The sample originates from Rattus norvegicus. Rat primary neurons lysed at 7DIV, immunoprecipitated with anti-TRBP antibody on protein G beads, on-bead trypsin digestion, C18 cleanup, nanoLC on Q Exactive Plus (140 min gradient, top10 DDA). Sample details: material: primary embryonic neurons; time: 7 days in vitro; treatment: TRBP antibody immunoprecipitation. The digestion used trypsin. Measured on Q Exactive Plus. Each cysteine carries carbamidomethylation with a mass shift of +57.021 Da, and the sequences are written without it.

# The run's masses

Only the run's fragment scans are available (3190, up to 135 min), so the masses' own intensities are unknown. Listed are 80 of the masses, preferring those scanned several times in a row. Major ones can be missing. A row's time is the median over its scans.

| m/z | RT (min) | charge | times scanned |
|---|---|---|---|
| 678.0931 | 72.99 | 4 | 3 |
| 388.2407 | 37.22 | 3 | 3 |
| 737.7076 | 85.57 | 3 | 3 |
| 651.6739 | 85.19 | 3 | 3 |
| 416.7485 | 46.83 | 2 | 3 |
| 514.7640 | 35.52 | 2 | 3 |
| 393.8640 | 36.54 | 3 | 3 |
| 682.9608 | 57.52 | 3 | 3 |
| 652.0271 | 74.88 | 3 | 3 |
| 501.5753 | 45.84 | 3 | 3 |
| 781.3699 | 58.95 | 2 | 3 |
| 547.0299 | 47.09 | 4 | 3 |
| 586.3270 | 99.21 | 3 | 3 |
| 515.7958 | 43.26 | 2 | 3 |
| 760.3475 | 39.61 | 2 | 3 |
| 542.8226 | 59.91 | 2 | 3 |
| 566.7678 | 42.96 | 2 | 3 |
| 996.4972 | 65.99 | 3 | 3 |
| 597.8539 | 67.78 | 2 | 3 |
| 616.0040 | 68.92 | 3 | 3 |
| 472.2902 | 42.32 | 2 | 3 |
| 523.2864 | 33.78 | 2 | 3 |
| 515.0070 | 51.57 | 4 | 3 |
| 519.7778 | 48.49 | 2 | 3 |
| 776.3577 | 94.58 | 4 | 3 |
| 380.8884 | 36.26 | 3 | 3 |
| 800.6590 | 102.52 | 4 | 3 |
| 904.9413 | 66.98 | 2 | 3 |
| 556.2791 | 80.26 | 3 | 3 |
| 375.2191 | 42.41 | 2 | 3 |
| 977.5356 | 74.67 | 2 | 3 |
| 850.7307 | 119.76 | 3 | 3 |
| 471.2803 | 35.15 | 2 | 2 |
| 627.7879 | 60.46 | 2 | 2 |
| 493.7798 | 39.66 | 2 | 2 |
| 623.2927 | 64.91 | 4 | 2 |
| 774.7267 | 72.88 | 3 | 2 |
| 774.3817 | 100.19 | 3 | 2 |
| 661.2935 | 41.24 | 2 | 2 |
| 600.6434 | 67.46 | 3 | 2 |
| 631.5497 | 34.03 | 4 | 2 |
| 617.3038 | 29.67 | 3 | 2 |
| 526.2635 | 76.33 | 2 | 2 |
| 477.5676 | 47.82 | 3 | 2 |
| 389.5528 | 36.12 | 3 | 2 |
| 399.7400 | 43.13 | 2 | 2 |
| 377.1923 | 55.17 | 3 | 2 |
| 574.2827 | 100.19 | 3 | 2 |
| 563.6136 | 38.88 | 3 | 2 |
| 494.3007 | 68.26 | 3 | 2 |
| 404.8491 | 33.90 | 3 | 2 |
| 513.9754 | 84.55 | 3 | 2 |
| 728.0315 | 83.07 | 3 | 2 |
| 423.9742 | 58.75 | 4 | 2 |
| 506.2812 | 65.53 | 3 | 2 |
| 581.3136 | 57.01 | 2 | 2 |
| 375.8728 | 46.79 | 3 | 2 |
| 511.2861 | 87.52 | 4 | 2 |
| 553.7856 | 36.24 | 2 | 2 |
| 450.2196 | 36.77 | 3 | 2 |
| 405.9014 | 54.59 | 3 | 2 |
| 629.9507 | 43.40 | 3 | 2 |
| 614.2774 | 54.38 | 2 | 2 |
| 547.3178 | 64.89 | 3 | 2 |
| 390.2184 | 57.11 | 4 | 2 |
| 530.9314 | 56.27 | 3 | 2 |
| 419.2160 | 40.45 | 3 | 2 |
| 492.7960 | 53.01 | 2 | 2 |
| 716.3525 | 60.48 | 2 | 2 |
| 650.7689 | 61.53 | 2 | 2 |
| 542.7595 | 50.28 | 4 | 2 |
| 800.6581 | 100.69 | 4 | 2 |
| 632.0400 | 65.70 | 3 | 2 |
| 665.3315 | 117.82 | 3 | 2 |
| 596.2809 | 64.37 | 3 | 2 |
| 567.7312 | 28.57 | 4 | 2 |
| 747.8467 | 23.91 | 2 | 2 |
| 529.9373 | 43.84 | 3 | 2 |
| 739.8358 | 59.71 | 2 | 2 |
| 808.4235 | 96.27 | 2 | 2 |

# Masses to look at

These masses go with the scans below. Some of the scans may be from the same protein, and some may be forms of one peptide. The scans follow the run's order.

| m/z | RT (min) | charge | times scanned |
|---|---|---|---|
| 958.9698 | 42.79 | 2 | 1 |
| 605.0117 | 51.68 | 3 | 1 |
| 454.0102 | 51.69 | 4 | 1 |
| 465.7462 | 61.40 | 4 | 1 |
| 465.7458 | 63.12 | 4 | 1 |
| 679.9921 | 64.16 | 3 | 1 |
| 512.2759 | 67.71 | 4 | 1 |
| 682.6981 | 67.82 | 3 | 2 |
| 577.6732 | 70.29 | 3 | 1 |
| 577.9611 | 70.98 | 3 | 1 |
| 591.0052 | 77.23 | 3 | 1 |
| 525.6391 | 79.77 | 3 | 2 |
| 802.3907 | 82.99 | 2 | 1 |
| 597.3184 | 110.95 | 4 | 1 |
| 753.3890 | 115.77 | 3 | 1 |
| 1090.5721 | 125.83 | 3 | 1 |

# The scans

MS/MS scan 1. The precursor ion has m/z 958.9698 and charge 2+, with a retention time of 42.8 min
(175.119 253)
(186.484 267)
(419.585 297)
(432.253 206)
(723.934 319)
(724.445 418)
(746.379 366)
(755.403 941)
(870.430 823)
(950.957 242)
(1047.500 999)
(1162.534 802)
Potential peptides: {"LQRELDDATEANEGLSR": "90%"}
Explained peaks: [(175.119, "y1"), (432.253, "y4"), (746.379, "y7"), (755.403, "b6"), (870.430, "b7"), (1047.500, "y10"), (1162.534, "y11")]

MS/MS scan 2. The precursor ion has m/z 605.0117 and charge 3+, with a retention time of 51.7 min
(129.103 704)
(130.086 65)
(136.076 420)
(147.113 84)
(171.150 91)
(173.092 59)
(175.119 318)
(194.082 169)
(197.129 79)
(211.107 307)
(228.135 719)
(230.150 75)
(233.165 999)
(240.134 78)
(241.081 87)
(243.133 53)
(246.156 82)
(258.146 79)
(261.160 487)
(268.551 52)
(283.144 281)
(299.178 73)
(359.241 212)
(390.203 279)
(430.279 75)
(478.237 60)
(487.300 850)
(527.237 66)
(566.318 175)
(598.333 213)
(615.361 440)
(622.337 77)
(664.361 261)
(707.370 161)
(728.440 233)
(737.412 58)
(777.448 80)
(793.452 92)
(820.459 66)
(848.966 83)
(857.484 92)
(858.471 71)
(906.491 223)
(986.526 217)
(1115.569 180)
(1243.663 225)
Potential peptides: {"VQLTKKEEELQGALAR": "99%"}
Explained peaks: [(175.119, "y1"), (211.107, "b2-NH3"), (228.135, "b2"), (230.150, "TK internal"), (240.134, "KE-H2O internal"), (243.133, "EL internal"), (246.156, "y2"), (258.146, "KE internal"), (359.241, "y3"), (430.279, "y4"), (487.300, "y5"), (598.333, "y6-NH3"), (615.361, "y6"), (622.337, "y11++"), (728.440, "y7"), (793.452, "y14++"), (848.966, "y15-NH3++"), (857.484, "y8"), (986.526, "y9"), (1115.569, "y10"), (1243.663, "y11")]

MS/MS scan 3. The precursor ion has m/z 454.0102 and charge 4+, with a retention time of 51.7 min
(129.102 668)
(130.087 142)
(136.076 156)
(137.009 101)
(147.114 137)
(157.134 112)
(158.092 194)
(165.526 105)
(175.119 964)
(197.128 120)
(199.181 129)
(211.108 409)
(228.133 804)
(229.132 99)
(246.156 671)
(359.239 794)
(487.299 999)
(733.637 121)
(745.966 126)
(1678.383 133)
Same neutral mass as scan 2, in a different charge state and at about the same time. Shared peaks include scan 2's b2, y1, y2, y3 and y5.
Potential peptides: {"VQLTKKEEELQGALAR": "90%"}
Explained peaks: [(158.092, "y1-NH3"), (175.119, "y1"), (211.108, "b2-NH3"), (228.133, "b2"), (229.132, "y2-NH3"), (246.156, "y2"), (359.239, "y3"), (487.299, "y5")]

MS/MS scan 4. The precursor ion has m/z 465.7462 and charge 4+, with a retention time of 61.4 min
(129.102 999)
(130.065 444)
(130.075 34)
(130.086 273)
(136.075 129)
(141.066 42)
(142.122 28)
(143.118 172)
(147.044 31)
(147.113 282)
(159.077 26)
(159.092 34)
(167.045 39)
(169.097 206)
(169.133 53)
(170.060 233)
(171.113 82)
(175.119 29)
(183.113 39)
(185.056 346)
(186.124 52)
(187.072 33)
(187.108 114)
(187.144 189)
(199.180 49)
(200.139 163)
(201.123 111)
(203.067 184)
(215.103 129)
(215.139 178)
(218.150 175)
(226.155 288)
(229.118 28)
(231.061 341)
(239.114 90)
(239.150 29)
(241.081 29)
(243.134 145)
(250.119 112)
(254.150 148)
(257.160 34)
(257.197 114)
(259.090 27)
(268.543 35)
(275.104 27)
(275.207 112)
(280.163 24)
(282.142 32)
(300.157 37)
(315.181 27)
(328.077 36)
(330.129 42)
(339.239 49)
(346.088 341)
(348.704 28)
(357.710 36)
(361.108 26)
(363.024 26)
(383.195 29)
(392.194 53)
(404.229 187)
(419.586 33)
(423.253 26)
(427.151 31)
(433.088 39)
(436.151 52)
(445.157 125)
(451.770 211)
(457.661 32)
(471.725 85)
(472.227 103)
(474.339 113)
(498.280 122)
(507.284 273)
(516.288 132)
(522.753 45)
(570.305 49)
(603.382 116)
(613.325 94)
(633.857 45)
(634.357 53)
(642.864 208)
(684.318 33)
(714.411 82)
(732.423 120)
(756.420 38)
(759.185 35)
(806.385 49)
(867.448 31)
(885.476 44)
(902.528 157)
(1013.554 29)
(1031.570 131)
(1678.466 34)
Potential peptides: {"VDDDLGTIEGLEEAKKK": "99%"}
Explained peaks: [(129.102, "y1-H2O"), (130.086, "y1-NH3"), (147.113, "y1"), (187.108, "a2"), (215.103, "b2"), (257.197, "y2-H2O"), (275.207, "y2"), (282.142, "IEG-H2O internal"), (300.157, "IEG internal"), (330.129, "b3"), (346.088, "DDD internal"), (357.710, "y6-H2O++"), (423.253, "y7++"), (445.157, "b4"), (451.770, "y8++"), (474.339, "y4"), (507.284, "y9-H2O++"), (516.288, "y9++"), (603.382, "y5"), (642.864, "y12-H2O++"), (714.411, "y6-H2O"), (732.423, "y6"), (902.528, "y8"), (1013.554, "y9-H2O"), (1031.570, "y9")]

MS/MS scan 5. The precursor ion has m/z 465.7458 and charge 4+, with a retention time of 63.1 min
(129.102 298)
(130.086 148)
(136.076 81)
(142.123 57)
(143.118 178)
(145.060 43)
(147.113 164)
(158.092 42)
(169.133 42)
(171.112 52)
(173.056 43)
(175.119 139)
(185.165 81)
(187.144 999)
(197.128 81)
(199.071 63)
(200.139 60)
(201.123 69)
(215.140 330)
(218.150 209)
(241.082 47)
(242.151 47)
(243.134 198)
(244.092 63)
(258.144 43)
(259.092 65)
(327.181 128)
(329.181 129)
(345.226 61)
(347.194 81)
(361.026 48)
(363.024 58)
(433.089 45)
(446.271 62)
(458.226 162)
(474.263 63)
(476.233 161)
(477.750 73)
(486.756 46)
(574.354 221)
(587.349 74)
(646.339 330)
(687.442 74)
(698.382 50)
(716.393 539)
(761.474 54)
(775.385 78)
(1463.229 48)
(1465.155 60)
Potential peptides: {"KKVDDDLGTIEGLEEAK": "99%"}
Explained peaks: [(129.102, "b2++"), (130.086, "y1-NH3"), (147.113, "y1"), (200.139, "y2-H2O"), (201.123, "y2-NH3"), (218.150, "y2"), (329.181, "y3-H2O"), (347.194, "y3"), (458.226, "y4-H2O"), (476.233, "y4"), (477.750, "b9-H2O++"), (486.756, "b9++"), (646.339, "y6"), (775.385, "y7")]

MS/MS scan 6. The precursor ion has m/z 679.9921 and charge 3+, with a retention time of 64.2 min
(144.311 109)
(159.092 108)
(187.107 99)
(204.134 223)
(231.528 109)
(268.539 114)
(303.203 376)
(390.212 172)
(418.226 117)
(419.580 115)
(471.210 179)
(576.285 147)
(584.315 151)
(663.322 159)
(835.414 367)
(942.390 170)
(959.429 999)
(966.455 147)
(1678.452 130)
Potential peptides: {"QLRADMEDLMSSKDDVGK": "90%"}
Explained peaks: [(187.107, "y2-NH3"), (204.134, "y2"), (303.203, "y3"), (418.226, "y4"), (471.210, "b8-H2O++"), (584.315, "b5"), (835.414, "y8"), (942.390, "b8-NH3"), (959.429, "b8"), (966.455, "y9")]

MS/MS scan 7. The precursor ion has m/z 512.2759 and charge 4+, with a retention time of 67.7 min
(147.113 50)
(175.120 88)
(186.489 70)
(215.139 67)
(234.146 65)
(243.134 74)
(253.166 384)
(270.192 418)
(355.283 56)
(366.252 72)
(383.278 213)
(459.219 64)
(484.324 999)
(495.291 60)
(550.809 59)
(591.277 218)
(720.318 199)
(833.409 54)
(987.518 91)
Potential peptides: {"IKKMEEEVLLLEDQNSK": "90%"}
Explained peaks: [(147.113, "y1"), (234.146, "y2"), (459.219, "y4-NH3"), (550.809, "b9++"), (591.277, "y5"), (720.318, "y6"), (833.409, "y7"), (987.518, "b8")]

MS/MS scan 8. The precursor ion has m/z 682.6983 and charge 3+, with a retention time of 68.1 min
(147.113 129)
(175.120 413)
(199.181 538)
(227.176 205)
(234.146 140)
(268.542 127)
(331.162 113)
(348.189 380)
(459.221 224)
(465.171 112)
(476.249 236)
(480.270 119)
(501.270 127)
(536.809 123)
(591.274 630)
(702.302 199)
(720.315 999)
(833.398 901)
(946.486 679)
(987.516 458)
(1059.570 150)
The same neutral mass as scan 7, in a different charge state and at about the same time. Shared peaks include that scan's b8, y1, y2, y5, y6 and y7.
Potential peptides: {"IKKMEEEVLLLEDQNSK": "99%"}
Explained peaks: [(147.113, "y1"), (199.181, "LL-CO internal"), (227.176, "LL internal"), (234.146, "y2"), (331.162, "y3-NH3"), (348.189, "y3"), (459.221, "y4-NH3"), (476.249, "y4"), (591.274, "y5"), (702.302, "y6-H2O"), (720.315, "y6"), (833.398, "y7"), (946.486, "y8"), (987.516, "b8"), (1059.570, "y9")]

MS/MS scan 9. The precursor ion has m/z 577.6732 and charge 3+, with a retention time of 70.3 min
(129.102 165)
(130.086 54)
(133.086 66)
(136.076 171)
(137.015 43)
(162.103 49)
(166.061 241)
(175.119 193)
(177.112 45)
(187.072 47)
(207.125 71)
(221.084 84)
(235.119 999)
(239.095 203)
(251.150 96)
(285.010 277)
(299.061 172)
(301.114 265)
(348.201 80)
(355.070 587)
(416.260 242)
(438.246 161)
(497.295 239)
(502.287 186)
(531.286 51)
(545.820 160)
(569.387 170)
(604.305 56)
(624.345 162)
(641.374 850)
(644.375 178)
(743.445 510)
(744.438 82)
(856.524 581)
Potential peptides: {"RAGKLDPHLVLDQLR": "99%"}
Explained peaks: [(175.119, "y1"), (207.125, "PH-CO internal"), (235.119, "PH internal"), (251.150, "HL internal"), (348.201, "PHL internal"), (416.260, "y3"), (438.246, "b8++"), (497.295, "y8++"), (531.286, "y4"), (545.820, "y9++"), (624.345, "b6-NH3"), (641.374, "b6"), (644.375, "y5"), (743.445, "y6"), (856.524, "y7")]

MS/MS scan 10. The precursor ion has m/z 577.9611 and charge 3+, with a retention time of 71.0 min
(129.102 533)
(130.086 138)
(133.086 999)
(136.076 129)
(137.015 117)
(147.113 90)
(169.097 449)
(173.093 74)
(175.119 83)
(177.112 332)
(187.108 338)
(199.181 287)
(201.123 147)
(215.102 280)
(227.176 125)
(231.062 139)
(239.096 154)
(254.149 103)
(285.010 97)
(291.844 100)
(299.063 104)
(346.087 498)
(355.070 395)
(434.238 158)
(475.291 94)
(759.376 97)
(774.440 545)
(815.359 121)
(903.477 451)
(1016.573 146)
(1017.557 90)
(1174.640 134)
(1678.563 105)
Against scan 4, this peptide measures about 128.09 Da lighter. Shared peaks include that scan's b2 and y1. Shifted by that mass: scan 4's y5 to 475.291 (y4 here), y8 to 774.440 (y7 here), y9 to 903.477 (y8 here).
Potential peptides: {"VDDDLGTIEGLEEAKK": "90%"}
Explained peaks: [(129.102, "y1-H2O"), (130.086, "y1-NH3"), (147.113, "y1"), (187.108, "a2"), (215.102, "b2"), (346.087, "DDD internal"), (475.291, "y4"), (759.376, "y14++"), (774.440, "y7"), (903.477, "y8"), (1016.573, "y9"), (1174.640, "y11")]

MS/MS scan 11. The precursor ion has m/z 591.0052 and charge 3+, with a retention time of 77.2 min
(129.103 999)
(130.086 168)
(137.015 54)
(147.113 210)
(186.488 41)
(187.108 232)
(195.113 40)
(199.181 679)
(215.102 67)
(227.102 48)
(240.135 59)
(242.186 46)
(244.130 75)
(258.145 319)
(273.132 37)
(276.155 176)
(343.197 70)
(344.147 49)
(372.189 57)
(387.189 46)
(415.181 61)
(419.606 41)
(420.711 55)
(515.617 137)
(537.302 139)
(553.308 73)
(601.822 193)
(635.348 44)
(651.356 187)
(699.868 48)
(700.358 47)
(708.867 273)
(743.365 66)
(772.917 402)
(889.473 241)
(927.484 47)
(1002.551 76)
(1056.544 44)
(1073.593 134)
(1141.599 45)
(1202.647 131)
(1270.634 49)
Potential peptides: {"LLKDVEALSQRLEEK": "99%"}
Explained peaks: [(129.103, "y1-H2O"), (130.086, "y1-NH3"), (147.113, "y1"), (187.108, "DV-CO internal"), (199.181, "a2"), (215.102, "DV internal"), (242.186, "LK internal"), (244.130, "KD internal"), (258.145, "y2-H2O"), (276.155, "y2"), (343.197, "KDV internal"), (344.147, "DVE internal"), (387.189, "y3-H2O"), (415.181, "DVEA internal"), (515.617, "y13+++"), (537.302, "y9++"), (553.308, "y14+++"), (601.822, "y10++"), (651.356, "y11++"), (699.868, "y12-H2O++"), (700.358, "y12-NH3++"), (708.867, "y12++"), (772.917, "y13++"), (889.473, "y7"), (1002.551, "y8"), (1073.593, "y9"), (1202.647, "y10")]

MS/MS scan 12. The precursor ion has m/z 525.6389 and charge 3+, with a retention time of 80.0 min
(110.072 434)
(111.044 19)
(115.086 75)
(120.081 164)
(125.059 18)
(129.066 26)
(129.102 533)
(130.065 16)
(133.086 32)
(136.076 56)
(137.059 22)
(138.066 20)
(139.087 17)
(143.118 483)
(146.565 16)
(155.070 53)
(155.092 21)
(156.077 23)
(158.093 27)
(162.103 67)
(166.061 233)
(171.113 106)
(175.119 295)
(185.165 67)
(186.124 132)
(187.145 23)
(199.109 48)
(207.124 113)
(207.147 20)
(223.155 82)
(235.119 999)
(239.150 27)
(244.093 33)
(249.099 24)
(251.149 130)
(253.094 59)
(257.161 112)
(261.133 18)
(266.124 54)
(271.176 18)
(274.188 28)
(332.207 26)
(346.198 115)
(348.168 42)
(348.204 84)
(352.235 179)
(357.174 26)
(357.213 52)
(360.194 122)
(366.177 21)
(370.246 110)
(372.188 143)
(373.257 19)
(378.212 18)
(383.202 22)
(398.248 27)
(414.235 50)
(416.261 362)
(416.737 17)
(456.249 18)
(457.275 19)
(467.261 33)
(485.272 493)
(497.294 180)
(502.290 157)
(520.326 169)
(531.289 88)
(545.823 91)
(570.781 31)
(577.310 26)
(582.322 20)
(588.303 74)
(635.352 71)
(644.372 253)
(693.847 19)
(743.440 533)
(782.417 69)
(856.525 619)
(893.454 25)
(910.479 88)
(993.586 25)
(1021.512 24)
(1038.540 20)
Compared with scan 9, this peptide measures about 156.10 Da lighter. The peaks in common include that scan's y1, y3, y4, y5, y6, y7, y8++ and y9++. Moved by the same mass, divided by the ion's charge: that scan's b6 to 485.272 (b5 here), b8++ to 360.194 (b7++ here).
Potential peptides: {"AGKLDPHLVLDQLR": "99%"}
Explained peaks: [(110.072, "imm(H)"), (120.081, "b3-H2O++"), (129.066, "b2"), (158.093, "y1-NH3"), (175.119, "y1"), (186.124, "GK internal"), (207.124, "PH-CO internal"), (223.155, "HL-CO internal"), (235.119, "PH internal"), (239.150, "b3-H2O"), (244.093, "DQ internal"), (251.149, "HL internal"), (257.161, "b3"), (271.176, "y2-NH3"), (348.204, "PHL internal"), (352.235, "b4-H2O"), (357.174, "LDQ internal"), (357.213, "KLD internal"), (360.194, "b7++"), (370.246, "b4"), (398.248, "y3-H2O"), (414.235, "GKLD internal"), (416.261, "y3"), (416.737, "b8++"), (457.275, "a5"), (467.261, "b5-H2O"), (485.272, "b5"), (497.294, "y8++"), (531.289, "y4"), (545.823, "y9++"), (582.322, "b6"), (635.352, "b12-H2O++"), (644.372, "y5"), (743.440, "y6"), (856.525, "y7"), (993.586, "y8")]
Probable second peptide in the scan: AVLDHQQFDFVVR/3 at m/z 525.28, with b2 171.113, y2 274.188, y3 373.257, y4 520.326, y6 782.417, y7 910.479, y8 1038.540

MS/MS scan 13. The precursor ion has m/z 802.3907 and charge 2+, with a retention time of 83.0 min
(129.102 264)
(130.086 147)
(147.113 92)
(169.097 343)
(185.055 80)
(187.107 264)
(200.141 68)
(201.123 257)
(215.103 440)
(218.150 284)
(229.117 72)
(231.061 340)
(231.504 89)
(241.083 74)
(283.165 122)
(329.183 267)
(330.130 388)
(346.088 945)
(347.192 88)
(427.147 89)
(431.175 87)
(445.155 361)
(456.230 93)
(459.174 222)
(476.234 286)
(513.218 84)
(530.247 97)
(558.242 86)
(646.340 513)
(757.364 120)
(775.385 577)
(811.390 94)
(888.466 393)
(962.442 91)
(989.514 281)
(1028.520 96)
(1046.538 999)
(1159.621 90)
Against scan 10, this peptide measures about 128.09 Da lighter. Recurring here: scan 10's b2 and y1. Shifted by that mass: scan 10's y4 to 347.192 (y3 here), y7 to 646.340 (y6 here), y8 to 775.385 (y7 here), y9 to 888.466 (y8 here), y11 to 1046.538 (y10 here).
Potential peptides: {"VDDDLGTIEGLEEAK": "99%"}
Explained peaks: [(129.102, "y1-H2O"), (130.086, "y1-NH3"), (147.113, "y1"), (187.107, "a2"), (200.141, "y2-H2O"), (201.123, "y2-NH3"), (215.103, "b2"), (218.150, "y2"), (229.117, "DL internal"), (231.061, "DD internal"), (329.183, "y3-H2O"), (330.130, "b3"), (346.088, "DDD internal"), (347.192, "y3"), (427.147, "b4-H2O"), (445.155, "b4"), (459.174, "DDDL internal"), (476.234, "y4"), (530.247, "a5"), (558.242, "b5"), (646.340, "y6"), (775.385, "y7"), (811.390, "b8-H2O"), (888.466, "y8"), (989.514, "y9"), (1028.520, "y10-H2O"), (1046.538, "y10"), (1159.621, "y11")]

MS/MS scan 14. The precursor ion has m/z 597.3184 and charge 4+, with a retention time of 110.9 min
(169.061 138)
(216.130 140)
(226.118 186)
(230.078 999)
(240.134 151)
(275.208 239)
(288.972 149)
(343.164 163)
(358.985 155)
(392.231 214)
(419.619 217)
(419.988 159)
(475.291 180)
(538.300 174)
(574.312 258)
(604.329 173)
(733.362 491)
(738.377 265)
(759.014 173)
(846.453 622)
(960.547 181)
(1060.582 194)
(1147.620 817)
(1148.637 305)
Potential peptides: {"ANKLQNELDNVSTLLEEAEKK": "90%"}
Explained peaks: [(169.061, "b2-NH3"), (230.078, "DN internal"), (275.208, "y2"), (475.291, "y4"), (538.300, "b5-NH3"), (574.312, "y10++"), (604.329, "y5"), (733.362, "y6"), (738.377, "y13++"), (846.453, "y7"), (1060.582, "y9"), (1147.620, "y10")]

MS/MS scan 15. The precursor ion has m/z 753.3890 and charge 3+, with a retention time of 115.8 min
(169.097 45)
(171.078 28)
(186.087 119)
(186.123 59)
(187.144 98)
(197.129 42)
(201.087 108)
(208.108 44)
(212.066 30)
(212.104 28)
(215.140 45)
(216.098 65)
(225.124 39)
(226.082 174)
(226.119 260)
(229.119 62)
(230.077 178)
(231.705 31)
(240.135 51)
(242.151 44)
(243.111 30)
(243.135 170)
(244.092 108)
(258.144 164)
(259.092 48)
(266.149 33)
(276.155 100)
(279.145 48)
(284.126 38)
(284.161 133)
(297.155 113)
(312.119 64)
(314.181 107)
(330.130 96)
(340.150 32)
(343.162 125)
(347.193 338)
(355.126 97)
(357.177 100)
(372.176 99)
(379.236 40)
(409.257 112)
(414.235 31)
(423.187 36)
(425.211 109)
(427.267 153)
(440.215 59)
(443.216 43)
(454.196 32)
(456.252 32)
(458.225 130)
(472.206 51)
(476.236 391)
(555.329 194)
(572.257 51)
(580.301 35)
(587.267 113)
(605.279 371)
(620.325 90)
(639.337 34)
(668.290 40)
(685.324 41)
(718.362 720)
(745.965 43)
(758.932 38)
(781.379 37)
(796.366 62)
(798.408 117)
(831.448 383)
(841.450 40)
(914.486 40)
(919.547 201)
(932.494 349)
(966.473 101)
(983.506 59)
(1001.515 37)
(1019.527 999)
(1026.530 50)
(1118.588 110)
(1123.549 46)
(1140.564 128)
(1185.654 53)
Compared with scan 14, the neutral mass is about 128.10 Da lighter. Moved by the same mass: scan 14's y4 to 347.193 (y3 here), y5 to 476.236 (y4 here), y7 to 718.362 (y6 here), y9 to 932.494 (y8 here), y10 to 1019.527 (y9 here).
Potential peptides: {"ANKLQNELDNVSTLLEEAEK": "99%"}
Explained peaks: [(186.087, "b2"), (187.144, "TL-CO internal"), (197.129, "TL-H2O internal"), (201.087, "EA internal"), (215.140, "TL internal"), (216.098, "NE-CO internal"), (225.124, "EL-H2O internal"), (226.082, "NE-H2O internal"), (229.119, "LD internal"), (230.077, "DN internal"), (242.151, "LQ internal"), (243.111, "QN internal"), (243.135, "EL internal"), (244.092, "NE internal"), (258.144, "y2-H2O"), (259.092, "EE internal"), (276.155, "y2"), (297.155, "b3-NH3"), (312.119, "EEA-H2O internal"), (314.181, "b3"), (330.130, "EEA internal"), (343.162, "LDN internal"), (347.193, "y3"), (357.177, "NEL internal"), (372.176, "LEE internal"), (409.257, "b4-H2O"), (427.267, "b4"), (443.216, "LEEA internal"), (456.252, "b8++"), (458.225, "y4-H2O"), (472.206, "NELD internal"), (476.236, "y4"), (555.329, "b5"), (587.267, "y5-H2O"), (605.279, "y5"), (620.325, "b11++"), (718.362, "y6"), (781.379, "b7-NH3"), (798.408, "b7"), (831.448, "y7"), (914.486, "y8-H2O"), (932.494, "y8"), (1001.515, "y9-H2O"), (1019.527, "y9"), (1026.530, "b9"), (1118.588, "y10"), (1123.549, "b10-NH3"), (1140.564, "b10")]

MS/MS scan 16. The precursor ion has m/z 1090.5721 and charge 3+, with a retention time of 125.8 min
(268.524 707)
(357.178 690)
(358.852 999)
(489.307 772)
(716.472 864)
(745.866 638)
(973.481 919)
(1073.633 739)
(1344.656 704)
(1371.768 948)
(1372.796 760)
Potential peptides: {"KLDGETTDLQDQIAELQAQVDELKVQLTK": "60%"}
Explained peaks: [(357.178, "DLQ internal"), (489.307, "y4"), (716.472, "y6"), (973.481, "b9"), (1073.633, "y9"), (1344.656, "b12"), (1371.768, "y12")]

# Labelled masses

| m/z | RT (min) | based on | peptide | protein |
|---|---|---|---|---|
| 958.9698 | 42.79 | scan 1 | LQRELDDATEANEGLSR | Myh10 |
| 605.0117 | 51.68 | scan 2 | VQLTKKEEELQGALAR | Myh10 |
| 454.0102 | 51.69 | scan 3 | VQLTKKEEELQGALAR | Myh10 |
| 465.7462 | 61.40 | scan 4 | VDDDLGTIEGLEEAKKK | Myh10 |
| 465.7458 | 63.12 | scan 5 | KKVDDDLGTIEGLEEAK | Myh10 |
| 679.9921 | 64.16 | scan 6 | QLRADMEDLMSSKDDVGK | Myh10 |
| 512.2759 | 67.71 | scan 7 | IKKMEEEVLLLEDQNSK | Myh10 |
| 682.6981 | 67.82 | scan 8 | IKKMEEEVLLLEDQNSK | Myh10 |
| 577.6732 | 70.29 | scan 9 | RAGKLDPHLVLDQLR | Myh10 |
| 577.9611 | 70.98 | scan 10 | VDDDLGTIEGLEEAKK | Myh10 |
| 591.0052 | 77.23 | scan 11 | LLKDVEALSQRLEEK | Myh10 |
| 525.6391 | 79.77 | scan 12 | AGKLDPHLVLDQLR | Myh10 (or a close relative) |
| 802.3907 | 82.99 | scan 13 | VDDDLGTIEGLEEAK | Myh10 |
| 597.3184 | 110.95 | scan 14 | ANKLQNELDNVSTLLEEAEKK | Myh10 |
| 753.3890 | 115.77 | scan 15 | ANKLQNELDNVSTLLEEAEK | Myh10 |
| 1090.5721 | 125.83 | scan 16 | KLDGETTDLQDQIAELQAQVDELKVQLTK (uncertain) | Myh10, if the peptide is right |

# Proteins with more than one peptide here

- Scans 1, 2, 3, 4, 5, 6, 7, 8, 9, 10, 11, 12, 13, 14 and 15: 13 peptides of Myosin-10 (Myh10, Q9JLT0). These scans cover residues 686-700, 980-996, 1083-1098, 1282-1302, 1378-1411, 1508-1525 and 1903-1919 of its 1976 residues. 1 of the peptides could also come from a close relative. Scan 16 may belong here too.